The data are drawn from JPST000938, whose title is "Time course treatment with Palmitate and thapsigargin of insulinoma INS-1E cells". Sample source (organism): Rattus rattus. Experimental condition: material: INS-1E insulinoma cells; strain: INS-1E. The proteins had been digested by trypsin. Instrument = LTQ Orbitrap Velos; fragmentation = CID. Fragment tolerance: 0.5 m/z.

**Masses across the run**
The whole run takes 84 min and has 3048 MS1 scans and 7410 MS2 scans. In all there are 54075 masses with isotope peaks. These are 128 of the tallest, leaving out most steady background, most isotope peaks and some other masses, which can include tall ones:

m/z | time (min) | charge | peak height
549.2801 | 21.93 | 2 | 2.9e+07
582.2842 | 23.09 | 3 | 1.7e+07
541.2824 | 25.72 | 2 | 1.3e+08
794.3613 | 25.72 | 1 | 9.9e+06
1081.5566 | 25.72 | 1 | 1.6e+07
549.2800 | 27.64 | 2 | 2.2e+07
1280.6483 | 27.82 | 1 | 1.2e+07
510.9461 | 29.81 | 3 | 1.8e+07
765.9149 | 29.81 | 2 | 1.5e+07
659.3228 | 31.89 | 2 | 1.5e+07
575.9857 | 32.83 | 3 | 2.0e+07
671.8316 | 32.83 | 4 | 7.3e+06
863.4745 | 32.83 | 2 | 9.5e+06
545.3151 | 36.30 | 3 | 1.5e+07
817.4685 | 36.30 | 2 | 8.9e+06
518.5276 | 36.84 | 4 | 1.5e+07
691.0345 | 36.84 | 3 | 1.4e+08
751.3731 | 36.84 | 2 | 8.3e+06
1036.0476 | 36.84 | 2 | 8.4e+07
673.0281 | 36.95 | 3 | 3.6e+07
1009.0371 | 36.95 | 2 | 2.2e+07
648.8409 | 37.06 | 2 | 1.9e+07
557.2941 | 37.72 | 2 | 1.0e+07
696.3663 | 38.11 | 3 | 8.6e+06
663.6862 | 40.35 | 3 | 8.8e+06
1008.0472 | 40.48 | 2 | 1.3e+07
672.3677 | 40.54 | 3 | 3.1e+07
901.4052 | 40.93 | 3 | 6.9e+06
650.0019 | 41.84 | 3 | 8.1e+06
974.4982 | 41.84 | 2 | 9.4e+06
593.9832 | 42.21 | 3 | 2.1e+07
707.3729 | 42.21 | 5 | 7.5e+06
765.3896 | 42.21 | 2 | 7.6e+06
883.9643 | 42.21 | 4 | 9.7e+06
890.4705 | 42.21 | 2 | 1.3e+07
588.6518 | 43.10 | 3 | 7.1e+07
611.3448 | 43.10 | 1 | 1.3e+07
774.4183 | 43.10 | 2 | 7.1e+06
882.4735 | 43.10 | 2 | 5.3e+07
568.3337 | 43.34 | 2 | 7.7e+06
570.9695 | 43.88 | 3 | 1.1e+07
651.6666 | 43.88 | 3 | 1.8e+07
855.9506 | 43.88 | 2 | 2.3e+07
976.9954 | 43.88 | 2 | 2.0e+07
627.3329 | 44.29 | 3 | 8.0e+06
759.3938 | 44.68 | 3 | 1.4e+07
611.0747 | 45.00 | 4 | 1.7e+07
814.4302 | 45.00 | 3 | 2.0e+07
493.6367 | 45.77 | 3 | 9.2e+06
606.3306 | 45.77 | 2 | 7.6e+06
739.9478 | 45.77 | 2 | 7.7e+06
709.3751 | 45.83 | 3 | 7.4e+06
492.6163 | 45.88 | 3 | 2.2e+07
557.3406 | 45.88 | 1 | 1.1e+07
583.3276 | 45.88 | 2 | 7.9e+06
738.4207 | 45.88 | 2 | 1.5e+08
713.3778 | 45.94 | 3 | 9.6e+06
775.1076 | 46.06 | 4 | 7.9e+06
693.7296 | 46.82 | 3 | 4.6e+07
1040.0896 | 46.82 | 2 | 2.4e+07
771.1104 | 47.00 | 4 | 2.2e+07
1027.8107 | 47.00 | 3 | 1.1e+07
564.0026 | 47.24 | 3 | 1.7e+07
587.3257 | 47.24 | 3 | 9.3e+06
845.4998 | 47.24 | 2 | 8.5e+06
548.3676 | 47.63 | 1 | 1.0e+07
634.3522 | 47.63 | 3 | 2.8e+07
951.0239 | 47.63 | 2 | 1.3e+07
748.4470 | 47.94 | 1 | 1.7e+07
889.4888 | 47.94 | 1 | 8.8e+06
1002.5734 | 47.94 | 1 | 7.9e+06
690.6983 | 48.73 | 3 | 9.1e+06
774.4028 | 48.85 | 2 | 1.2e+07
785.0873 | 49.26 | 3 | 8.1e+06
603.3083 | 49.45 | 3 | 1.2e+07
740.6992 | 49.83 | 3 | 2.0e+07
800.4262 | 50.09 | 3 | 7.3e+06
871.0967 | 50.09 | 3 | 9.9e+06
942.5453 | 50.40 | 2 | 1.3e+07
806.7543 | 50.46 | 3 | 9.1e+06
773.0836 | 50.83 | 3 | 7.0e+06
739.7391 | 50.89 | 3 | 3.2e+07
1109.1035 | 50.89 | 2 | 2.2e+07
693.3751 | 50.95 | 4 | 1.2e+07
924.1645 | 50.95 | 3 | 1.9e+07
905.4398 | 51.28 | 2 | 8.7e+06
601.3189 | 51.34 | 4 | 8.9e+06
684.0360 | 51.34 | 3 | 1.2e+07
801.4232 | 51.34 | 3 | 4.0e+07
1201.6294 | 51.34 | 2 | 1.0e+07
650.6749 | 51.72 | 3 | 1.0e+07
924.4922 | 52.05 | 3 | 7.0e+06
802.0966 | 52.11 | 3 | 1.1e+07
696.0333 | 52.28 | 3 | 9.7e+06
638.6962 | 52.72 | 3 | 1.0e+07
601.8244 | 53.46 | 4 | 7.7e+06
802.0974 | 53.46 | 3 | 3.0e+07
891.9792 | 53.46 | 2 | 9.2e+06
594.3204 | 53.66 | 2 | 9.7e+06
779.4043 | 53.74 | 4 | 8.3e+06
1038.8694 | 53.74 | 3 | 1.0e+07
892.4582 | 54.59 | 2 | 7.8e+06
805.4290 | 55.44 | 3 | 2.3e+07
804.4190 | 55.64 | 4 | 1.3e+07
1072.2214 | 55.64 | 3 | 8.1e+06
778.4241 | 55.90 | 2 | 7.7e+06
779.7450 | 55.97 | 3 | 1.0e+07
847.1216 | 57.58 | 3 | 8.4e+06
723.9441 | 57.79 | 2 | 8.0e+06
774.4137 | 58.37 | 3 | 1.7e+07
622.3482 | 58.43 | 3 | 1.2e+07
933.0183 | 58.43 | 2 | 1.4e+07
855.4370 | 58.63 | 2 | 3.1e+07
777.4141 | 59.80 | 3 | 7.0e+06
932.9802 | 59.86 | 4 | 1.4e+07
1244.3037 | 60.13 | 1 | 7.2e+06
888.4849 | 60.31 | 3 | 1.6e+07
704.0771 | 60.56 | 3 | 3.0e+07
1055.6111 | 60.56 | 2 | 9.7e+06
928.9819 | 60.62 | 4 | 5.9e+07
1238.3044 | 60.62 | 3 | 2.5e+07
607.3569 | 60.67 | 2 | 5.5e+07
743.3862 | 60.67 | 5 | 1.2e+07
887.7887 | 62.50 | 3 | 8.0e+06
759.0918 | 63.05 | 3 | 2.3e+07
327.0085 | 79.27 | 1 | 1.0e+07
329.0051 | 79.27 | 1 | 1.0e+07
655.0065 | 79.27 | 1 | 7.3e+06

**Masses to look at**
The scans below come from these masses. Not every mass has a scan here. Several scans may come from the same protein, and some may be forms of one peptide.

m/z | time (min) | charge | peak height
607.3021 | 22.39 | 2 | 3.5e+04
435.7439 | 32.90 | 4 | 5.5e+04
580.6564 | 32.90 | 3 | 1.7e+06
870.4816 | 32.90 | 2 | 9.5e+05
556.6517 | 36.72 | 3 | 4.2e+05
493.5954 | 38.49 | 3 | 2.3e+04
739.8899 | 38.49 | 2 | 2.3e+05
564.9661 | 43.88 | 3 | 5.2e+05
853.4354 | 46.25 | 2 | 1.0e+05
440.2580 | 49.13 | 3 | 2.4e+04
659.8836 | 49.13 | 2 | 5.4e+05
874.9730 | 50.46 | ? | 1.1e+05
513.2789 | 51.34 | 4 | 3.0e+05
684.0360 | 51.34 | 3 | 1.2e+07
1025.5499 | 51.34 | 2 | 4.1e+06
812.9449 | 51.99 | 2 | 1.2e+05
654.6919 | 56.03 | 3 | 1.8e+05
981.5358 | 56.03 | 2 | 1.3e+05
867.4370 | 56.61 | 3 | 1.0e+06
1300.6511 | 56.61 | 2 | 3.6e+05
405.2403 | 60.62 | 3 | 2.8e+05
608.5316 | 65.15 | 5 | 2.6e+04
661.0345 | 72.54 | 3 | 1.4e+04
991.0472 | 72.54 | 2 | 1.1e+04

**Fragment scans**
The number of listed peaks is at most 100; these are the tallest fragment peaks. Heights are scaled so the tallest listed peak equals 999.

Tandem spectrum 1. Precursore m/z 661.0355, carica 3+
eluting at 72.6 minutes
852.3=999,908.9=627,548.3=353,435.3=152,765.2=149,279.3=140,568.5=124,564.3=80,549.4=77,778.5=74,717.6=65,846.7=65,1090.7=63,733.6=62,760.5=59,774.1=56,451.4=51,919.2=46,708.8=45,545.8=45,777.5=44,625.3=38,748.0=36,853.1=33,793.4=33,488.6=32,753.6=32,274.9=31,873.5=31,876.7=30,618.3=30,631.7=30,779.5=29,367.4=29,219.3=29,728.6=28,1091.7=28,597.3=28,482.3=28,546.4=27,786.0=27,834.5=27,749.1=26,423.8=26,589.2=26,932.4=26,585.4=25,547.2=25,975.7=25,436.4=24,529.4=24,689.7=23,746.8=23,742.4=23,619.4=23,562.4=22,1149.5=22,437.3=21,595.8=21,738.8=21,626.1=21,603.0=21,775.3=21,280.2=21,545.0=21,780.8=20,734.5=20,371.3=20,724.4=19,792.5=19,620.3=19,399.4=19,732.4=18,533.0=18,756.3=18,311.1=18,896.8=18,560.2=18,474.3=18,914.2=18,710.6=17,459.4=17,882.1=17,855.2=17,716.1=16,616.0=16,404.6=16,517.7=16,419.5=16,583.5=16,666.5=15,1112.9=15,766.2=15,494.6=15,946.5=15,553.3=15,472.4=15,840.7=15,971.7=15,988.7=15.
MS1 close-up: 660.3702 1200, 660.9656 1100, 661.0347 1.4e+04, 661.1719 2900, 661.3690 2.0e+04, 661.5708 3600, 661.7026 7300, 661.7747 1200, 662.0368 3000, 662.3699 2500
Plausible peptides:
1) [+304.2054]-NSNILEDLETLRLF, 99%
Protein: Coatomer subunit delta (Arcn1, Q66H80, Rattus norvegicus)
Interpreted peaks:
* 279.3 = y_2
* 435.3 = y_3
* 548.3 = y_4
* 778.5 = y_6
* 568.5 = y_9 2+
* 733.6 = b_4
* 846.7 = b_5
* 975.7 = b_6
* 1090.7 = b_7
* 852.3 = b_12 2+
* 908.9 = b_13 2+
* 760.5 = y_6-H2O
* 765.2 = b_11-H2O 2+
* 436.4 = y_3 iso1
* 549.4 = y_4 iso1
* 734.5 = b_4 iso1
* 779.5 = y_6 iso1
* 1091.7 = b_7 iso1

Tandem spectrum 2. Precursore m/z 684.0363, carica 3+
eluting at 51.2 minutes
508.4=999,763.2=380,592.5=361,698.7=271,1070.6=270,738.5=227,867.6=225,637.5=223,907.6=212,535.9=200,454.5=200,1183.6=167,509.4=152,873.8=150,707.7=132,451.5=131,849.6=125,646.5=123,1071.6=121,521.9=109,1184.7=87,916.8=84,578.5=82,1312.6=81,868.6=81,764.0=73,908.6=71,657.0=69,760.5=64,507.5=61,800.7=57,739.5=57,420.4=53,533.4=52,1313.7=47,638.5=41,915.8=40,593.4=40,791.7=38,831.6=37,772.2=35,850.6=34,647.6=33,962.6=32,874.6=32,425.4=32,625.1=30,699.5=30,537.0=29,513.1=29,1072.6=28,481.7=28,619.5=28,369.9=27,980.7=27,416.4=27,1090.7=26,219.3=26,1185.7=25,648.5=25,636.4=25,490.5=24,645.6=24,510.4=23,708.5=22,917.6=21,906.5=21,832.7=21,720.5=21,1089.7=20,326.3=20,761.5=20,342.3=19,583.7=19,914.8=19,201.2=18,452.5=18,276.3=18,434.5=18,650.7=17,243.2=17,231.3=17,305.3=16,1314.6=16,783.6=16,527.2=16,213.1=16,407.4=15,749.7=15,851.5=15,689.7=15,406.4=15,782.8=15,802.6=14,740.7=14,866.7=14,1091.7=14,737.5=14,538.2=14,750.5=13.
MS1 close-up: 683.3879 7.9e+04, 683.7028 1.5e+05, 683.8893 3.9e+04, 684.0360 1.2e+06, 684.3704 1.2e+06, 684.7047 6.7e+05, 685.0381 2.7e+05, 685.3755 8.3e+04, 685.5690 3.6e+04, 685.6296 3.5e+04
Plausible peptides:
1) [+304.2054]-DLLNM[+15.9949]YIETEGK[+304.2054], 99%
Protein: Heat shock protein 105 kDa (Hsph1, Q66HA8, Rattus norvegicus)
Interpreted peaks:
* 451.5 = y_1
* 508.4 = y_2
* 637.5 = y_3
* 738.5 = y_4
* 369.9 = y_4 2+
* 867.6 = y_5
* 980.7 = y_6
* 420.4 = b_1
* 533.4 = b_2
* 646.5 = b_3
* 760.5 = b_4
* 907.6 = b_5
* 454.5 = b_5 2+
* 1070.6 = b_6
* 535.9 = b_6 2+
* 1183.6 = b_7
* 592.5 = b_7 2+
* 1312.6 = b_8
* 657.0 = b_8 2+
* 707.7 = b_9 2+
* 772.2 = b_10 2+
* 619.5 = y_3-H2O
* 720.5 = y_4-H2O
* 849.6 = y_5-H2O
* 962.6 = y_6-H2O
* 698.7 = b_9-H2O 2+
* 763.2 = b_10-H2O 2+
* 452.5 = y_1 iso1
* 509.4 = y_2 iso1
* 638.5 = y_3 iso1
* 647.6 = b_3 iso1
* 739.5 = y_4 iso1
* 761.5 = b_4 iso1
* 868.6 = y_5 iso1
* 908.6 = b_5 iso1
* 1071.6 = b_6 iso1
* 1184.7 = b_7 iso1
* 1313.7 = b_8 iso1

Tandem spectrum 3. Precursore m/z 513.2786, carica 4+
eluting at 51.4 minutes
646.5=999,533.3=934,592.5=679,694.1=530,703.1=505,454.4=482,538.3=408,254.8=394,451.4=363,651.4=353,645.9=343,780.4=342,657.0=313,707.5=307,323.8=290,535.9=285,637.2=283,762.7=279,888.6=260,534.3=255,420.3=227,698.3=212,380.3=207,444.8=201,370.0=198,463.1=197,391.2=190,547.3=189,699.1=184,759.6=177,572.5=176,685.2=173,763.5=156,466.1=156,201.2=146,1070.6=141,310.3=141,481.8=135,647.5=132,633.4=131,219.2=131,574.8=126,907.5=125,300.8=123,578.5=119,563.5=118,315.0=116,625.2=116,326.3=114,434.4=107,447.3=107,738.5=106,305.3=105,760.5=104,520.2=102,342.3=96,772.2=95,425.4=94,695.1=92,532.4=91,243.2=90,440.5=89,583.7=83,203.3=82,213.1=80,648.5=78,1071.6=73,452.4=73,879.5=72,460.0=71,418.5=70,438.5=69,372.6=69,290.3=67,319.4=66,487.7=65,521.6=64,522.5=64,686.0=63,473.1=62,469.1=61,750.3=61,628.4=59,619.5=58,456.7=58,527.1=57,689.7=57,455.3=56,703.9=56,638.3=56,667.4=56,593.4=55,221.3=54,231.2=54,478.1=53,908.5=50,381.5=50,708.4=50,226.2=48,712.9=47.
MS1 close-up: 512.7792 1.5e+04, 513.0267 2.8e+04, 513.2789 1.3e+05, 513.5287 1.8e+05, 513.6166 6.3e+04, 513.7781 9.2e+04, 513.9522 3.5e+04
The same neutral mass as scan 2, at another charge and at about the same time. Shared peaks include scan 2's b_6 2+, b_7 2+, b_8 2+, b_9 2+, b_10 2+, y_1, y_4 and y_4 2+.
Plausible peptides:
1) [+304.2054]-DLLNM[+15.9949]YIETEGK[+304.2054], 99%
Protein: Heat shock protein 105 kDa (Hsph1, Q66HA8, Rattus norvegicus)
Interpreted peaks:
* 451.4 = y_1
* 226.2 = y_1 2+
* 254.8 = y_2 2+
* 319.4 = y_3 2+
* 738.5 = y_4
* 370.0 = y_4 2+
* 572.5 = y_7 2+
* 645.9 = y_8 2+
* 703.1 = y_9 2+
* 759.6 = y_10 2+
* 420.3 = b_1
* 533.3 = b_2
* 646.5 = b_3
* 907.5 = b_5
* 454.4 = b_5 2+
* 1070.6 = b_6
* 535.9 = b_6 2+
* 592.5 = b_7 2+
* 657.0 = b_8 2+
* 707.5 = b_9 2+
* 772.2 = b_10 2+
* 619.5 = y_3-H2O
* 628.4 = b_3-H2O
* 879.5 = a_5
* 434.4 = y_1-NH3 or y_5 2+
* 452.4 = y_1 iso1
* 534.3 = b_2 iso1
* 647.5 = b_3 iso1
* 908.5 = b_5 iso1
* 1071.6 = b_6 iso1

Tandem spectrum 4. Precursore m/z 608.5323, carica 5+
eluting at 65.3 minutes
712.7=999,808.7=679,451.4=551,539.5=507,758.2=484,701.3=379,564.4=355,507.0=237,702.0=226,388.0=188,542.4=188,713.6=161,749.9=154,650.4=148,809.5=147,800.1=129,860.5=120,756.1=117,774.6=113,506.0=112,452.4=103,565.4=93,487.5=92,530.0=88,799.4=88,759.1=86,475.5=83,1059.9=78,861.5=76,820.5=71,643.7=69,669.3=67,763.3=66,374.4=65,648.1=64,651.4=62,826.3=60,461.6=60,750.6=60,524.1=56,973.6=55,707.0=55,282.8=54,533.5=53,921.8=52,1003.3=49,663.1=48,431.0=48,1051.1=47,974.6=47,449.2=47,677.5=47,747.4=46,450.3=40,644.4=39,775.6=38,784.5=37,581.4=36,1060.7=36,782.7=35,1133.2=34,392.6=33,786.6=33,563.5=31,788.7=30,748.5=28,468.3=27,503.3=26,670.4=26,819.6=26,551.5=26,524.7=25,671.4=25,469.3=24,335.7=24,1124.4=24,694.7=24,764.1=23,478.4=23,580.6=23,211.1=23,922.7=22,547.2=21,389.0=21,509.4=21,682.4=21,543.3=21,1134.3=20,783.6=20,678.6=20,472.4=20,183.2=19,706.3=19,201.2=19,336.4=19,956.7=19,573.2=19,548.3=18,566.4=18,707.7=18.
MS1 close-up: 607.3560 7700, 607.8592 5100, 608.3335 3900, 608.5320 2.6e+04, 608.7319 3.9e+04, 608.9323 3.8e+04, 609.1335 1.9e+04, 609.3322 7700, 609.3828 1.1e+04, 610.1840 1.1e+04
Plausible peptides:
1) [+304.2054]-RFGYDDDLDLTPEYLFPLLK[+304.2054], 99%
Protein: Mitochondrial Rho GTPase (Rhot1, A1L1L6, Rattus norvegicus)
Interpreted peaks:
* 451.4 = y_1
* 564.4 = y_2
* 677.5 = y_3
* 774.6 = y_4
* 388.0 = y_4 2+
* 712.7 = y_9 2+
* 819.6 = y_11 2+
* 530.0 = b_6 2+
* 701.3 = b_9 2+
* 758.2 = b_10 2+
* 808.7 = b_11 2+
* 799.4 = b_11-H2O 2+
* 452.4 = y_1 iso1
* 565.4 = y_2 iso1
* 678.6 = y_3 iso1
* 775.6 = y_4 iso1

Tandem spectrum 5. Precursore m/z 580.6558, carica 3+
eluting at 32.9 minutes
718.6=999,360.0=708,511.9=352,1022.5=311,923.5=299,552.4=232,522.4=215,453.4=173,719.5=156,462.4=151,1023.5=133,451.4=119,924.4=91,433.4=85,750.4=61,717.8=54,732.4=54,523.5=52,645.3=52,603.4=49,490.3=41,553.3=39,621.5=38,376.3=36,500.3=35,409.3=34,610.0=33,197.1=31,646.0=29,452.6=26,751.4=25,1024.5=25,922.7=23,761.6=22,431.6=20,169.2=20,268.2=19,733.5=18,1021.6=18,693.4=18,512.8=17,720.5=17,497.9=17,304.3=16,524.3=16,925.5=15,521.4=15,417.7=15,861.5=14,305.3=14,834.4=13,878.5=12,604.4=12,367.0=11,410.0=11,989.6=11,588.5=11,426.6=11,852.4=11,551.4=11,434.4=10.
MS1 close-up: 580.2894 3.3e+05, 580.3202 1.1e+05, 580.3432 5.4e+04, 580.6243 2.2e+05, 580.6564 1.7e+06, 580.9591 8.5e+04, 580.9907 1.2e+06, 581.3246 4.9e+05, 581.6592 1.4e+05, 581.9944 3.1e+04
Plausible peptides:
1) [+304.2054]-SEEDSAVPVAK[+304.2054], 99%
Protein: WW domain-binding protein 11 (Wbp11, Q5PQQ2, Rattus norvegicus)
Interpreted peaks:
* 451.4 = y_1
* 522.4 = y_2
* 621.5 = y_3
* 718.6 = y_4
* 360.0 = y_4 2+
* 409.3 = y_5 2+
* 852.4 = b_5
* 923.5 = b_6
* 462.4 = b_6 2+
* 1022.5 = b_7
* 511.9 = b_7 2+
* 610.0 = b_9 2+
* 645.3 = b_10 2+
* 433.4 = y_1-H2O
* 603.4 = y_3-H2O
* 453.4 = b_6-H2O 2+
* 434.4 = y_1-H2O iso1
* 452.6 = y_1 iso1
* 523.5 = y_2 iso1
* 604.4 = y_3-H2O iso1
* 719.5 = y_4 iso1
* 924.4 = b_6 iso1
* 1023.5 = b_7 iso1

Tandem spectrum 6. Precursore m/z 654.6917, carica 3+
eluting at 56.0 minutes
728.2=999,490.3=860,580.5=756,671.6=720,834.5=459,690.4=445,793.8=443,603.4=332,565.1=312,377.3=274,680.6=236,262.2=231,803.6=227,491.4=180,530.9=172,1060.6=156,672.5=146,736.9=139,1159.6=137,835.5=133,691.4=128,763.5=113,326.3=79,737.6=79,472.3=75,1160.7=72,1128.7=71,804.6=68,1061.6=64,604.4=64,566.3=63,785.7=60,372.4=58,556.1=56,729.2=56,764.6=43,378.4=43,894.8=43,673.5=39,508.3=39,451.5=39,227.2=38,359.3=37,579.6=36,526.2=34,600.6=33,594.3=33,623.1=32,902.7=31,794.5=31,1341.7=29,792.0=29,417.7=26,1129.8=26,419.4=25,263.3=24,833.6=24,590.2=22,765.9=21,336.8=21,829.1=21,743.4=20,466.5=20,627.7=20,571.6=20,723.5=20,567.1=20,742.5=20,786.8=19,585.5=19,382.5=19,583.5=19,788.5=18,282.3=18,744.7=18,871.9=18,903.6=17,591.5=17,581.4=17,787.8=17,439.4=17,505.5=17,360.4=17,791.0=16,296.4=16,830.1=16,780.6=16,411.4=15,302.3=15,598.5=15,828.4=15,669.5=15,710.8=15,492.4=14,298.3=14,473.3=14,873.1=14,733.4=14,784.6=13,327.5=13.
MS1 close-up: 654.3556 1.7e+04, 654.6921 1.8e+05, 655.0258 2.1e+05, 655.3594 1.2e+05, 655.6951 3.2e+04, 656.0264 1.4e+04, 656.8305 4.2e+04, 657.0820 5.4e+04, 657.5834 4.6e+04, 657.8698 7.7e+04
Plausible peptides:
1) [+304.2054]-NALC[+57.0215]APEVISLIN[+0.9840]SR, 95%
Protein: FAS-associated factor 2 (rCG_24095, A6KAX8, Rattus norvegicus)
Interpreted peaks:
* 262.2 = y_2
* 377.3 = y_3
* 603.4 = y_5
* 690.4 = y_6
* 803.6 = y_7
* 902.7 = y_8
* 1128.7 = y_10
* 565.1 = y_10 2+
* 600.6 = y_11 2+
* 419.4 = b_1
* 763.5 = b_4
* 834.5 = b_5
* 1060.6 = b_7
* 530.9 = b_7 2+
* 1159.6 = b_8
* 580.5 = b_8 2+
* 793.8 = b_12 2+
* 359.3 = y_3-H2O
* 490.3 = y_4 or b_2
* 671.6 = b_10-H2O 2+ or y_12-H2O 2+
* 680.6 = y_12 2+ or b_10 2+
* 728.2 = b_11-H2O 2+ or y_13-H2O 2+
* 736.9 = y_13 2+ or b_11 2+
* 378.4 = y_3 iso1
* 604.4 = y_5 iso1
* 691.4 = y_6 iso1
* 764.6 = b_4 iso1
* 804.6 = y_7 iso1
* 835.5 = b_5 iso1
* 903.6 = y_8 iso1
* 1061.6 = b_7 iso1
* 1129.8 = y_10 iso1
* 1160.7 = b_8 iso1

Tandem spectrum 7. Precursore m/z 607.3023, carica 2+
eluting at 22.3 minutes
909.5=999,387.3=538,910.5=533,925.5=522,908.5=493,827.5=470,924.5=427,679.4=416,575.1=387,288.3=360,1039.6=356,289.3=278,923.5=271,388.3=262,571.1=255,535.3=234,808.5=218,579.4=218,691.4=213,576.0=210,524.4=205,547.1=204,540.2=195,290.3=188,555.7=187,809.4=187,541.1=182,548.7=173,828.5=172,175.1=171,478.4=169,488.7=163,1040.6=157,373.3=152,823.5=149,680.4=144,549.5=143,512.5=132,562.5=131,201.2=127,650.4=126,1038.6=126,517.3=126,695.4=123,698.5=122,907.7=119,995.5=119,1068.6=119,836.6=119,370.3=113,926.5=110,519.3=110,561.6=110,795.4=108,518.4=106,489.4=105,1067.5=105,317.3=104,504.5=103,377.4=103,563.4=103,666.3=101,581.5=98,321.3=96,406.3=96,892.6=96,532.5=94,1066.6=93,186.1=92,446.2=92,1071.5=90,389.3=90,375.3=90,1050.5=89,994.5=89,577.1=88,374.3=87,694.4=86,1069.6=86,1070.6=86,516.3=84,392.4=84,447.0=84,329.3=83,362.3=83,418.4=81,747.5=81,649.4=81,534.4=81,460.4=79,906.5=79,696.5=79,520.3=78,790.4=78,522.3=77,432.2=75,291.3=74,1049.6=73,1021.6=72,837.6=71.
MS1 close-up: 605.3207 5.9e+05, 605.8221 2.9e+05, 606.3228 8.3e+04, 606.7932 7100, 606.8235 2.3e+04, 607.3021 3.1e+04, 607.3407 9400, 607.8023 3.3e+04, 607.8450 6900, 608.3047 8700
Plausible peptides:
1) [+304.2054]-TEYEPDR, 90%
Protein: Neuronal vesicle trafficking-associated protein 1 (Nsg1, P02683, Rattus norvegicus)
Interpreted peaks:
* 175.1 = y_1
* 290.3 = y_2
* 387.3 = y_3
* 516.3 = y_4
* 679.4 = y_5
* 808.5 = y_6
* 406.3 = b_1
* 535.3 = b_2
* 698.5 = b_3
* 827.5 = b_4
* 924.5 = b_5
* 1039.6 = b_6
* 370.3 = y_3-NH3
* 790.4 = y_6-H2O
* 517.3 = b_2-H2O
* 906.5 = b_5-H2O
* 1021.6 = b_6-H2O
* 828.5 = b_4 iso1
* 1040.6 = b_6 iso1

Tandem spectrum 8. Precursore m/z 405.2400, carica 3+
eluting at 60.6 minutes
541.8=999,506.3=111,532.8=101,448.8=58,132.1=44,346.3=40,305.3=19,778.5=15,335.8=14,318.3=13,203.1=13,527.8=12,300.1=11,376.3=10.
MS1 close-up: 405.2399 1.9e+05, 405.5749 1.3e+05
Plausible peptides:
1) [+304.2054]-IDHILDAL, 99%
Protein: Dolichyl-diphosphooligosaccharide--protein glycosyltransferase subunit 1 (Rpn1, P07153, Rattus norvegicus)
Interpreted peaks:
* 132.1 = y_1
* 203.1 = y_2
* 448.8 = b_5 2+
* 506.3 = b_6 2+
* 541.8 = b_7 2+
* 532.8 = b_7-H2O 2+

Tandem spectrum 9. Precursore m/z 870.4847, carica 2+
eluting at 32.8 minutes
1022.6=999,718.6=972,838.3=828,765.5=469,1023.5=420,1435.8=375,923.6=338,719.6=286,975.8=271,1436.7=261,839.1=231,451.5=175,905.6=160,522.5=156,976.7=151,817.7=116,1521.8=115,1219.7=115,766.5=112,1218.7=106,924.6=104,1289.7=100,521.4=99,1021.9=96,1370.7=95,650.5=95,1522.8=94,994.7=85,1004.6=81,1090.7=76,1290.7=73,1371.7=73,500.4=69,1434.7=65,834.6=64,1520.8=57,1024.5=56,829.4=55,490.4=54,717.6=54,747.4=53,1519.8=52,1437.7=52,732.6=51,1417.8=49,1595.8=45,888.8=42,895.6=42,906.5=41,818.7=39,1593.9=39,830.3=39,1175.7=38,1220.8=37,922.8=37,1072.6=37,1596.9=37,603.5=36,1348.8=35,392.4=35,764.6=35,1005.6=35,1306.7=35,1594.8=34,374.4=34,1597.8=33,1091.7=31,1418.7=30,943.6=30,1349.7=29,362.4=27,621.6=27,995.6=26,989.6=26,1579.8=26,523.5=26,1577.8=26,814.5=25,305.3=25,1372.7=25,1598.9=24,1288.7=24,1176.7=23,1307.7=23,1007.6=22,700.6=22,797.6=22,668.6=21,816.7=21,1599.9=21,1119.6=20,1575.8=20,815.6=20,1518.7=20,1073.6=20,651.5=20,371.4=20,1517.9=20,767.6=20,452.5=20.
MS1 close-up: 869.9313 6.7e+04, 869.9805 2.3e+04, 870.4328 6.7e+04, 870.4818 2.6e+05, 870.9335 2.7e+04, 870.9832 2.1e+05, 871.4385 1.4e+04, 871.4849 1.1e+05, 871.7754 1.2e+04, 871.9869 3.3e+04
The same neutral mass as scan 5, at another charge and at about the same time. Shared peaks include scan 5's b_6, b_7, y_1, y_2, y_3 and y_4.
Plausible peptides:
1) [+304.2054]-SEEDSAVPVAK[+304.2054], 99%
Protein: WW domain-binding protein 11 (Wbp11, Q5PQQ2, Rattus norvegicus)
Interpreted peaks:
* 451.5 = y_1
* 522.5 = y_2
* 621.6 = y_3
* 718.6 = y_4
* 817.7 = y_5
* 888.8 = y_6
* 975.8 = y_7
* 1090.7 = y_8
* 1219.7 = y_9
* 392.4 = b_1
* 521.4 = b_2
* 650.5 = b_3
* 765.5 = b_4
* 923.6 = b_6
* 1022.6 = b_7
* 1119.6 = b_8
* 1218.7 = b_9
* 1289.7 = b_10
* 603.5 = y_3-H2O
* 700.6 = y_4-H2O
* 747.4 = b_4-H2O
* 834.6 = b_5-H2O
* 905.6 = b_6-H2O
* 1004.6 = b_7-H2O
* 895.6 = a_6
* 994.7 = a_7
* 452.5 = y_1 iso1
* 523.5 = y_2 iso1
* 651.5 = b_3 iso1
* 719.6 = y_4 iso1
* 766.5 = b_4 iso1
* 818.7 = y_5 iso1
* 906.5 = b_6-H2O iso1
* 924.6 = b_6 iso1
* 976.7 = y_7 iso1
* 1005.6 = b_7-H2O iso1
* 1023.5 = b_7 iso1
* 1220.8 = y_9 iso1
* 1290.7 = b_10 iso1

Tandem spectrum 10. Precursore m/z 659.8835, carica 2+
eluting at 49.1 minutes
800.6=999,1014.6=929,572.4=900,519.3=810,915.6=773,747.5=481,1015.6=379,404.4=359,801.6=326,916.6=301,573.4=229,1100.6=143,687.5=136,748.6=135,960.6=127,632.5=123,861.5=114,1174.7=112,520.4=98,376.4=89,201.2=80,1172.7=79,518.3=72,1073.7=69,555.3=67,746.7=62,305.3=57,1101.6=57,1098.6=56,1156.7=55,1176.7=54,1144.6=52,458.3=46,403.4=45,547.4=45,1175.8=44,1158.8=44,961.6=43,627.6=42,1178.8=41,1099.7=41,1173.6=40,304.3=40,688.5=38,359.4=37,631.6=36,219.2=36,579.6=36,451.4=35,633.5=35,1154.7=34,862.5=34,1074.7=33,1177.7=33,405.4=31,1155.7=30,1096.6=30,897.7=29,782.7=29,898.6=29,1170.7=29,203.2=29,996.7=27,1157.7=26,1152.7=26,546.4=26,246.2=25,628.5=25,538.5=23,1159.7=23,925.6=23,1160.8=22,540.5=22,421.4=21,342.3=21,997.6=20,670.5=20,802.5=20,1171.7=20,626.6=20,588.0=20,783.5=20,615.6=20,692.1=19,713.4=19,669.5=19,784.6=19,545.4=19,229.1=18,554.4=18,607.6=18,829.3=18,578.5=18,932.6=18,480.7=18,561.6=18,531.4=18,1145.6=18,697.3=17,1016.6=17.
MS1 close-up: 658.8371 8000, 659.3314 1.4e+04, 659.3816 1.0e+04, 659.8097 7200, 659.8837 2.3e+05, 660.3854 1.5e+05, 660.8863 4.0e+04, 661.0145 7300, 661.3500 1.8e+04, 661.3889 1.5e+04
Plausible peptides:
1) [+304.2054]-VDLDNVLAR, 99%
Protein: UPF0415 protein C7orf25 homolog (Q5M888, Rattus norvegicus)
Interpreted peaks:
* 246.2 = y_2
* 359.4 = y_3
* 572.4 = y_5
* 687.5 = y_6
* 800.6 = y_7
* 915.6 = y_8
* 404.4 = b_1
* 519.3 = b_2
* 632.5 = b_3
* 747.5 = b_4
* 861.5 = b_5
* 960.6 = b_6
* 1073.7 = b_7
* 1144.6 = b_8
* 342.3 = y_3-NH3
* 670.5 = y_6-NH3
* 376.4 = a_1
* 405.4 = b_1 iso1
* 520.4 = b_2 iso1
* 573.4 = y_5 iso1
* 633.5 = b_3 iso1
* 688.5 = y_6 iso1
* 748.6 = b_4 iso1
* 801.6 = y_7 iso1
* 862.5 = b_5 iso1
* 916.6 = y_8 iso1
* 961.6 = b_6 iso1
* 1074.7 = b_7 iso1
* 1145.6 = b_8 iso1

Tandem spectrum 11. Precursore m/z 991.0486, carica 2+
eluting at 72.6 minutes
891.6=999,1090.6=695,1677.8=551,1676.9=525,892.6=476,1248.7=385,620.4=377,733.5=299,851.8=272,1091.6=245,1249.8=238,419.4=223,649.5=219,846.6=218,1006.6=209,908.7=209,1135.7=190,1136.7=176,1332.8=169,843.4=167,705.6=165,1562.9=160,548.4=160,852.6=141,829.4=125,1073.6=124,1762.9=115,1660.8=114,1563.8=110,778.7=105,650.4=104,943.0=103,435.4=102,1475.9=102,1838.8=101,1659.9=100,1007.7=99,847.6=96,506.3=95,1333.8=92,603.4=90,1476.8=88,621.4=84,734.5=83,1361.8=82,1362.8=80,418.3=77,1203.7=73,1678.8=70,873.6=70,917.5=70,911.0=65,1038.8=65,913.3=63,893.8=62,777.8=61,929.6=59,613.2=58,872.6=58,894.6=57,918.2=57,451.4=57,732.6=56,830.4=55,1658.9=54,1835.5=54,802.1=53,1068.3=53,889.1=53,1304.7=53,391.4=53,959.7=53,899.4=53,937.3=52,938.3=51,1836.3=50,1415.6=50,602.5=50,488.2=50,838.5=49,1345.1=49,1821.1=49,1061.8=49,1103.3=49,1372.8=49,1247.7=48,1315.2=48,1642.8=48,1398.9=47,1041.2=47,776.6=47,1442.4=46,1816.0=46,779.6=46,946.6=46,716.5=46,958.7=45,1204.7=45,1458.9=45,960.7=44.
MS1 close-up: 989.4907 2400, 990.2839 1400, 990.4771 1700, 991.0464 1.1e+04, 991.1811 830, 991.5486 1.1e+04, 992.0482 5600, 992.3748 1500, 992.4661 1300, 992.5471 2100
The same neutral mass as scan 1, at another charge and at about the same time. Shared peaks include scan 1's b_4, b_5, b_7, b_13 2+, y_3, y_4 and y_6.
Plausible peptides:
1) [+304.2054]-NSNILEDLETLRLF, 99%
Protein: Coatomer subunit delta (Arcn1, Q66H80, Rattus norvegicus)
Interpreted peaks:
* 435.4 = y_3
* 548.4 = y_4
* 649.5 = y_5
* 778.7 = y_6
* 891.6 = y_7
* 1006.6 = y_8
* 1135.7 = y_9
* 1248.7 = y_10
* 1361.8 = y_11
* 1475.9 = y_12
* 1562.9 = y_13
* 419.4 = b_1
* 506.3 = b_2
* 620.4 = b_3
* 733.5 = b_4
* 846.6 = b_5
* 1090.6 = b_7
* 1203.7 = b_8
* 1332.8 = b_9
* 1816.0 = b_13
* 908.7 = b_13 2+
* 418.3 = y_3-NH3
* 873.6 = y_7-H2O
* 1458.9 = y_12-NH3
* 602.5 = b_3-H2O
* 603.4 = b_3-NH3
* 716.5 = b_4-NH3
* 829.4 = b_5-NH3
* 958.7 = b_6-NH3
* 1073.6 = b_7-NH3
* 391.4 = a_1
* 705.6 = a_4
* 621.4 = b_3 iso1
* 650.4 = y_5 iso1
* 734.5 = b_4 iso1
* 779.6 = y_6 iso1
* 830.4 = b_5-NH3 iso1
* 847.6 = b_5 iso1
* 892.6 = y_7 iso1
* 1007.7 = y_8 iso1
* 1091.6 = b_7 iso1
* 1204.7 = b_8 iso1
* 1249.8 = y_10 iso1
* 1333.8 = b_9 iso1
* 1362.8 = y_11 iso1
* 1476.8 = y_12 iso1
* 1563.8 = y_13 iso1

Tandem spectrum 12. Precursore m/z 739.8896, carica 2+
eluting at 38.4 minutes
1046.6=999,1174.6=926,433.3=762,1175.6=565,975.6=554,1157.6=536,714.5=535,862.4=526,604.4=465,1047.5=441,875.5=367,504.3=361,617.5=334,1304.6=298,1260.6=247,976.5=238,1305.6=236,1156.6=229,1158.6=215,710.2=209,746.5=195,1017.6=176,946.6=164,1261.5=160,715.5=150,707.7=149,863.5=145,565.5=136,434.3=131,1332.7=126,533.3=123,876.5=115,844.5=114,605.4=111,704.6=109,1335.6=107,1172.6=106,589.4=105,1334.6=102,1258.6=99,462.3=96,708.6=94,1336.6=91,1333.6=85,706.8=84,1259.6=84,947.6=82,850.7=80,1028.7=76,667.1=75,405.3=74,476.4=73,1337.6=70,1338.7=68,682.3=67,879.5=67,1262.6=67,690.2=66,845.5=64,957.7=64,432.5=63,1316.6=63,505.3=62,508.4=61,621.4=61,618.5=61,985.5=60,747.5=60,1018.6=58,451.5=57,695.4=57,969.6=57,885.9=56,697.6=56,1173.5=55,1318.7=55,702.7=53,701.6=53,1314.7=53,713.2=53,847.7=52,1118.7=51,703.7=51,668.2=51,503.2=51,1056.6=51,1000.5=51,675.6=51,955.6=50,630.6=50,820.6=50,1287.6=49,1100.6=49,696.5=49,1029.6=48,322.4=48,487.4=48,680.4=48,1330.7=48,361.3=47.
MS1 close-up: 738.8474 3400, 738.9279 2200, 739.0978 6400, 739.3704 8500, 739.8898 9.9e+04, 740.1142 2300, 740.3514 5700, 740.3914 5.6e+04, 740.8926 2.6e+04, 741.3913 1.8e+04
Plausible peptides:
1) [+304.2054]-QALEEAATADR, 99%
Protein: Borealin (Cdca8, Q6AXW0, Rattus norvegicus)
Interpreted peaks:
* 361.3 = y_3
* 462.3 = y_4
* 533.3 = y_5
* 604.4 = y_6
* 862.4 = y_8
* 975.6 = y_9
* 1046.6 = y_10
* 433.3 = b_1
* 504.3 = b_2
* 617.5 = b_3
* 746.5 = b_4
* 875.5 = b_5
* 946.6 = b_6
* 1017.6 = b_7
* 1118.7 = b_8
* 1304.6 = b_10
* 844.5 = y_8-H2O
* 487.4 = b_2-NH3
* 1000.5 = b_7-NH3
* 1100.6 = b_8-H2O
* 1172.6 = b_9-NH3
* 1287.6 = b_10-NH3
* 405.3 = a_1
* 476.4 = a_2
* 589.4 = a_3
* 434.3 = b_1 iso1
* 505.3 = b_2 iso1
* 605.4 = y_6 iso1
* 618.5 = b_3 iso1
* 747.5 = b_4 iso1
* 863.5 = y_8 iso1
* 876.5 = b_5 iso1
* 947.6 = b_6 iso1
* 976.5 = y_9 iso1
* 1018.6 = b_7 iso1
* 1047.5 = y_10 iso1
* 1173.5 = b_9-NH3 iso1
* 1305.6 = b_10 iso1

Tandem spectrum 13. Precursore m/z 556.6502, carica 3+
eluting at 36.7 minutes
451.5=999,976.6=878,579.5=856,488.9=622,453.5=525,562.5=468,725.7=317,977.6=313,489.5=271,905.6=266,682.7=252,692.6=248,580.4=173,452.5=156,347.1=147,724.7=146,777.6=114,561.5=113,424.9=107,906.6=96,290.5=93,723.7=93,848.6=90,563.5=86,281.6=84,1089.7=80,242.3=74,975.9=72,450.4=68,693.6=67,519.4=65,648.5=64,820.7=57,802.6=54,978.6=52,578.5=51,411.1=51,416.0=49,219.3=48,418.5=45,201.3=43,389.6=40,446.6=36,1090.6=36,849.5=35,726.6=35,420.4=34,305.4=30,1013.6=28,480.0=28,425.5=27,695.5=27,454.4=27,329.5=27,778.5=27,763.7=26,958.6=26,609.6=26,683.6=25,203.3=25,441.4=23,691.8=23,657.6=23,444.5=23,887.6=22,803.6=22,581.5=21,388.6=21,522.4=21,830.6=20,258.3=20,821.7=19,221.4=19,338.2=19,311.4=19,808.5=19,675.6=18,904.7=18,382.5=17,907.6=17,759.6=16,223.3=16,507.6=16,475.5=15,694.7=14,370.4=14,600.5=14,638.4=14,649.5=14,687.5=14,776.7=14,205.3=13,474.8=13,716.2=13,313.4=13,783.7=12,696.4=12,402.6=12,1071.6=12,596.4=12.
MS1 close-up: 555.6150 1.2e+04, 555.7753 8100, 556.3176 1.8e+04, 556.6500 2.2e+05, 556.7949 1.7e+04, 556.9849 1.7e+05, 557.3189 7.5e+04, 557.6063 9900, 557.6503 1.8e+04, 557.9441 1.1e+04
Plausible peptides:
1) [+304.2054]-DVEEAGALQK[+304.2054], 99%
Protein: Rab proteins geranylgeranyltransferase component A 1 (Chm, P37727, Rattus norvegicus)
Interpreted peaks:
* 451.5 = y_1
* 579.5 = y_2
* 290.5 = y_2 2+
* 692.6 = y_3
* 347.1 = y_3 2+
* 763.7 = y_4
* 820.7 = y_5
* 446.6 = y_6 2+
* 420.4 = b_1
* 519.4 = b_2
* 648.5 = b_3
* 777.6 = b_4
* 848.6 = b_5
* 424.9 = b_5 2+
* 905.6 = b_6
* 453.5 = b_6 2+
* 976.6 = b_7
* 488.9 = b_7 2+
* 1089.7 = b_8
* 609.6 = b_9 2+
* 561.5 = y_2-H2O
* 562.5 = y_2-NH3
* 830.6 = b_5-H2O
* 887.6 = b_6-H2O
* 958.6 = b_7-H2O
* 452.5 = y_1 iso1
* 563.5 = y_2-NH3 iso1
* 580.4 = y_2 iso1
* 649.5 = b_3 iso1
* 693.6 = y_3 iso1
* 778.5 = b_4 iso1
* 821.7 = y_5 iso1
* 849.5 = b_5 iso1
* 906.6 = b_6 iso1
* 977.6 = b_7 iso1
* 1090.6 = b_8 iso1

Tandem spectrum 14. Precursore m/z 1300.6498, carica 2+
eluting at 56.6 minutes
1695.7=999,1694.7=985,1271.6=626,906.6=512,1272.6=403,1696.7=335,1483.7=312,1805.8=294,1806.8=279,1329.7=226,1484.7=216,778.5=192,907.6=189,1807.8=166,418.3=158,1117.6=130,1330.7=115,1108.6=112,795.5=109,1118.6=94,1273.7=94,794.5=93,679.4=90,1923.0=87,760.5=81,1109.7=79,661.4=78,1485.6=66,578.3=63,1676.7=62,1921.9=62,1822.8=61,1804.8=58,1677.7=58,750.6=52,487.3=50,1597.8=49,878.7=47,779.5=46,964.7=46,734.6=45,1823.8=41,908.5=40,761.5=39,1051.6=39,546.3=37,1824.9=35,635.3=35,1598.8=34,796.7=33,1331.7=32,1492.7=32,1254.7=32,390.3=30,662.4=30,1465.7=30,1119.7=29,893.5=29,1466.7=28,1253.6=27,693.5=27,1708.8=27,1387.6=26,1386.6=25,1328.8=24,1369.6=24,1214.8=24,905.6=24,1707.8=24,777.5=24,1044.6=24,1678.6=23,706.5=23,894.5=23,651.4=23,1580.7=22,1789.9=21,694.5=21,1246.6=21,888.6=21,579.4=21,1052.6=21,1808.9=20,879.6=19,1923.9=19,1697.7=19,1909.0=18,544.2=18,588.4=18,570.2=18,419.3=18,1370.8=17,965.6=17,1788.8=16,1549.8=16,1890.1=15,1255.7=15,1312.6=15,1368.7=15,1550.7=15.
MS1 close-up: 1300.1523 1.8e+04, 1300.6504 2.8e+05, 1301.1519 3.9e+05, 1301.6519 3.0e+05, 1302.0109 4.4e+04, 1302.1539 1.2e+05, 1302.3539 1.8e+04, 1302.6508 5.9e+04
Plausible peptides:
1) [+304.2054]-IC[+57.0215]TVQPNPDYGSAVTFLEER, 99%
Protein: Aminoacylase-1A (Acy1a, Q6AYS7, Rattus norvegicus)
Interpreted peaks:
* 546.3 = y_4
* 693.5 = y_5
* 794.5 = y_6
* 893.5 = y_7
* 1051.6 = y_9
* 1108.6 = y_10
* 1271.6 = y_11
* 1386.6 = y_12
* 1483.7 = y_13
* 1597.8 = y_14
* 1694.7 = y_15
* 1822.8 = y_16
* 1921.9 = y_17
* 418.3 = b_1
* 578.3 = b_2
* 679.4 = b_3
* 778.5 = b_4
* 906.6 = b_5
* 1117.6 = b_7
* 1214.8 = b_8
* 1329.7 = b_9
* 1492.7 = b_10
* 1549.8 = b_11
* 1707.8 = b_13
* 1253.6 = y_11-H2O
* 1254.7 = y_11-NH3
* 1368.7 = y_12-H2O
* 1369.6 = y_12-NH3
* 1465.7 = y_13-H2O
* 1580.7 = y_14-NH3
* 1676.7 = y_15-H2O
* 1804.8 = y_16-H2O
* 1805.8 = y_16-NH3
* 661.4 = b_3-H2O
* 760.5 = b_4-H2O
* 1312.6 = b_9-NH3
* 1789.9 = b_14-NH3
* 390.3 = a_1
* 651.4 = a_3
* 750.6 = a_4
* 419.3 = b_1 iso1
* 579.4 = b_2 iso1
* 662.4 = b_3-H2O iso1
* 779.5 = b_4 iso1
* 907.6 = b_5 iso1
* 1052.6 = y_9 iso1
* 1109.7 = y_10 iso1
* 1118.6 = b_7 iso1
* 1255.7 = y_11-NH3 iso1
* 1272.6 = y_11 iso1
* 1330.7 = b_9 iso1
* 1370.8 = y_12-NH3 iso1
* 1387.6 = y_12 iso1
* 1484.7 = y_13 iso1
* 1550.7 = b_11 iso1
* 1598.8 = y_14 iso1
* 1695.7 = y_15 iso1
* 1708.8 = b_13 iso1
* 1806.8 = y_16-NH3 iso1
* 1823.8 = y_16 iso1
* 1923.0 = y_17 iso1

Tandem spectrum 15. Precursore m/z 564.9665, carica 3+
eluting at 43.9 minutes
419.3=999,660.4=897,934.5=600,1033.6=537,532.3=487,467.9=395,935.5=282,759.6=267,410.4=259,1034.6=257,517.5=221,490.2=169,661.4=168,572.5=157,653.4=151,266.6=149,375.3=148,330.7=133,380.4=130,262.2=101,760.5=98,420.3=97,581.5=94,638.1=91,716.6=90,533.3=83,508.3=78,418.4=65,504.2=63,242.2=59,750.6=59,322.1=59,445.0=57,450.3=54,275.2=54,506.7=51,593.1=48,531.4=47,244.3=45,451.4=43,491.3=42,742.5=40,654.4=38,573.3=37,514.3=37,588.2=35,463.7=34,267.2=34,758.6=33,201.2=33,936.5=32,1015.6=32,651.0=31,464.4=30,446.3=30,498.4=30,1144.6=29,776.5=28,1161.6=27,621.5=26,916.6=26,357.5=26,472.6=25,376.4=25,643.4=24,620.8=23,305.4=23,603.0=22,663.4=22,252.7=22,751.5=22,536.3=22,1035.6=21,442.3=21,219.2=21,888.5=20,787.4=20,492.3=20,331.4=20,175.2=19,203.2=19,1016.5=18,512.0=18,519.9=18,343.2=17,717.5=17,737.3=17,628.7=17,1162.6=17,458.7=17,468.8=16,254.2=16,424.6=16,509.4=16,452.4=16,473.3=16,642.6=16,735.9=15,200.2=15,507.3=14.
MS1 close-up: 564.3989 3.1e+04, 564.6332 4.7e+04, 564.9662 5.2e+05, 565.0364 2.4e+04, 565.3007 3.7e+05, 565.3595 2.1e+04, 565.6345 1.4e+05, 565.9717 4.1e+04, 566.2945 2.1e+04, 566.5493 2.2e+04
Plausible peptides:
1) [+304.2054]-NIQVDS[-18.0106]PYDISR, 75%
2) [+304.2054]-NIQVD[-18.0106]SPYDISR, 15%
Protein: Dolichyl-diphosphooligosaccharide--protein glycosyltransferase subunit 1 (Rpn1, P07153, Rattus norvegicus)
Interpreted peaks under the best match:
* 262.2 = y_2
* 375.3 = y_3
* 490.2 = y_4
* 653.4 = y_5
* 410.4 = y_7 2+
* 934.5 = y_8
* 467.9 = y_8 2+
* 1033.6 = y_9
* 517.5 = y_9 2+
* 1161.6 = y_10
* 581.5 = y_10 2+
* 638.1 = y_11 2+
* 419.3 = b_1
* 532.3 = b_2
* 759.6 = b_4
* 380.4 = b_4 2+
* 716.6 = b_10 2+
* 244.3 = y_2-H2O
* 1015.6 = y_9-H2O
* 572.5 = y_10-H2O 2+
* 643.4 = b_3-NH3
* 742.5 = b_4-NH3
* 376.4 = y_3 iso1
* 420.3 = b_1 iso1
* 491.3 = y_4 iso1
* 533.3 = b_2 iso1
* 654.4 = y_5 iso1
* 760.5 = b_4 iso1
* 935.5 = y_8 iso1
* 1016.5 = y_9-H2O iso1
* 1034.6 = y_9 iso1
* 1162.6 = y_10 iso1

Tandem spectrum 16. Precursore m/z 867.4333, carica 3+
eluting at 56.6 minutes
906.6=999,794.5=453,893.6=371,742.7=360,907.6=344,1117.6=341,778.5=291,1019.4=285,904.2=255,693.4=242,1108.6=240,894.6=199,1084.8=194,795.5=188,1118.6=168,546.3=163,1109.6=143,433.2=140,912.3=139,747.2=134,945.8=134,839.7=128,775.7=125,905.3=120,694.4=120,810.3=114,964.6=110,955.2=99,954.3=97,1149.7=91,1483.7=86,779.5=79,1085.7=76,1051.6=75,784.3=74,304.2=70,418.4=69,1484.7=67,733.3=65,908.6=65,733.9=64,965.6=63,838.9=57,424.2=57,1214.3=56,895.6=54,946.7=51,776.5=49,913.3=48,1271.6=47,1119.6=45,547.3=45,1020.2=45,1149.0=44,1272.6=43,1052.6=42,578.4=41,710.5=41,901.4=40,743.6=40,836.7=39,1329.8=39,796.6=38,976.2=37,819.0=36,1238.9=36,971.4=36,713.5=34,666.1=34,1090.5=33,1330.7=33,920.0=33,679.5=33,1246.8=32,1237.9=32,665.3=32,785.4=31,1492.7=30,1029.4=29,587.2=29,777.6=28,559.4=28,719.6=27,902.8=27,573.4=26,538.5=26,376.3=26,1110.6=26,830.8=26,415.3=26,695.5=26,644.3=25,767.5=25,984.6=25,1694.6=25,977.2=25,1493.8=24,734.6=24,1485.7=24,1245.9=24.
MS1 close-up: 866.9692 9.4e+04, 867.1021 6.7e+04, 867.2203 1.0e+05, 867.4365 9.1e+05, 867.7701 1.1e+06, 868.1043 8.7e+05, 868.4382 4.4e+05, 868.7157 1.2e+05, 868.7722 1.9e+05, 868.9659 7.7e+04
The same neutral mass as scan 14, in a different charge state and at about the same time. Shared peaks include scan 14's b_10, y_4, y_5, y_6, y_7, y_9, y_10 and y_13.
Plausible peptides:
1) [+304.2054]-IC[+57.0215]TVQPNPDYGSAVTFLEER, 99%
Protein: Aminoacylase-1A (Acy1a, Q6AYS7, Rattus norvegicus)
Interpreted peaks:
* 304.2 = y_2
* 433.2 = y_3
* 546.3 = y_4
* 693.4 = y_5
* 794.5 = y_6
* 893.6 = y_7
* 964.6 = y_8
* 1051.6 = y_9
* 1108.6 = y_10
* 1483.7 = y_13
* 742.7 = y_13 2+
* 912.3 = y_16 2+
* 418.4 = b_1
* 578.4 = b_2
* 679.5 = b_3
* 778.5 = b_4
* 906.6 = b_5
* 1117.6 = b_7
* 1329.8 = b_9
* 1492.7 = b_10
* 747.2 = b_10 2+
* 775.7 = b_11 2+
* 819.0 = b_12 2+
* 904.2 = b_14 2+
* 954.3 = b_15 2+
* 1084.8 = b_17 2+
* 415.3 = y_3-H2O
* 945.8 = b_15-H2O 2+
* 1019.4 = b_16-H2O 2+
* 547.3 = y_4 iso1
* 694.4 = y_5 iso1
* 779.5 = b_4 iso1
* 795.5 = y_6 iso1
* 894.6 = y_7 iso1
* 907.6 = b_5 iso1
* 965.6 = y_8 iso1
* 1052.6 = y_9 iso1
* 1109.6 = y_10 iso1
* 1118.6 = b_7 iso1
* 1330.7 = b_9 iso1
* 1484.7 = y_13 iso1
* 1493.8 = b_10 iso1

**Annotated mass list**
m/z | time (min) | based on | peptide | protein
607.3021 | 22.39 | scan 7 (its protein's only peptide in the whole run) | [+304.2054]-TEYEPDR | Nsg1 (rests on one peptide)
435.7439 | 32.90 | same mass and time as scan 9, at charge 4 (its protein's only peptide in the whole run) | [+304.2054]-SEEDSAVPVAK[+304.2054] | Wbp11 (rests on one peptide)
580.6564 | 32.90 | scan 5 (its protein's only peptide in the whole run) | [+304.2054]-SEEDSAVPVAK[+304.2054] | Wbp11 (rests on one peptide)
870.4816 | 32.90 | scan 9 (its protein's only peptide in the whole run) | [+304.2054]-SEEDSAVPVAK[+304.2054] | Wbp11 (rests on one peptide)
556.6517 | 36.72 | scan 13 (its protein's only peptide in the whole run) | [+304.2054]-DVEEAGALQK[+304.2054] | Chm (rests on one peptide)
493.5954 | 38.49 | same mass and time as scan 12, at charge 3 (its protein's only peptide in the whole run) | [+304.2054]-QALEEAATADR | Cdca8 (rests on one peptide)
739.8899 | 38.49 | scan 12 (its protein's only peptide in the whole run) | [+304.2054]-QALEEAATADR | Cdca8 (rests on one peptide)
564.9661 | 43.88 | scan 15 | [+304.2054]-NIQVDS[-18.0106]PYDISR (site uncertain) | Rpn1
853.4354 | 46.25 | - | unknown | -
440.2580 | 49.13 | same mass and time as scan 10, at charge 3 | [+304.2054]-VDLDNVLAR | UPF0415 protein C7orf25 homolog (Q5M888)
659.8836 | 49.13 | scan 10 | [+304.2054]-VDLDNVLAR | UPF0415 protein C7orf25 homolog (Q5M888)
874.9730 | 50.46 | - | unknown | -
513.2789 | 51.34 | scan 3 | [+304.2054]-DLLNM[+15.9949]YIETEGK[+304.2054] | Hsph1
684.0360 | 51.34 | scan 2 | [+304.2054]-DLLNM[+15.9949]YIETEGK[+304.2054] | Hsph1
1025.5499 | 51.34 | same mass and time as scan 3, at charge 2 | [+304.2054]-DLLNM[+15.9949]YIETEGK[+304.2054] | Hsph1
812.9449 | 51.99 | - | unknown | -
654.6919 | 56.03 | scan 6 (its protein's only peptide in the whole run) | [+304.2054]-NALC[+57.0215]APEVISLIN[+0.9840]SR | FAS-associated factor 2 (A6KAX8) (rests on one peptide)
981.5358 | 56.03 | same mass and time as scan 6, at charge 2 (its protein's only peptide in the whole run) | [+304.2054]-NALC[+57.0215]APEVISLIN[+0.9840]SR | FAS-associated factor 2 (A6KAX8) (rests on one peptide)
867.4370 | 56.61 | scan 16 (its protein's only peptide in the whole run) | [+304.2054]-IC[+57.0215]TVQPNPDYGSAVTFLEER | Acy1a (rests on one peptide)
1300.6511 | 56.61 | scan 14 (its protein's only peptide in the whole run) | [+304.2054]-IC[+57.0215]TVQPNPDYGSAVTFLEER | Acy1a (rests on one peptide)
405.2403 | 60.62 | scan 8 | [+304.2054]-IDHILDAL | Rpn1
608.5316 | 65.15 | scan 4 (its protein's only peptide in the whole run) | [+304.2054]-RFGYDDDLDLTPEYLFPLLK[+304.2054] | Rhot1 (rests on one peptide)
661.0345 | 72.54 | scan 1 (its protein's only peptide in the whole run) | [+304.2054]-NSNILEDLETLRLF | Arcn1 (rests on one peptide)
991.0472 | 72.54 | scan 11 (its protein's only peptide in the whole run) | [+304.2054]-NSNILEDLETLRLF | Arcn1 (rests on one peptide)

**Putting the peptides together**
- Scans 8 and 15: 2 peptides of Dolichyl-diphosphooligosaccharide--protein glycosyltransferase subunit 1 (Rpn1, P07153, Rattus norvegicus). These scans cover residues 378-389 and 598-605 of its 605 residues.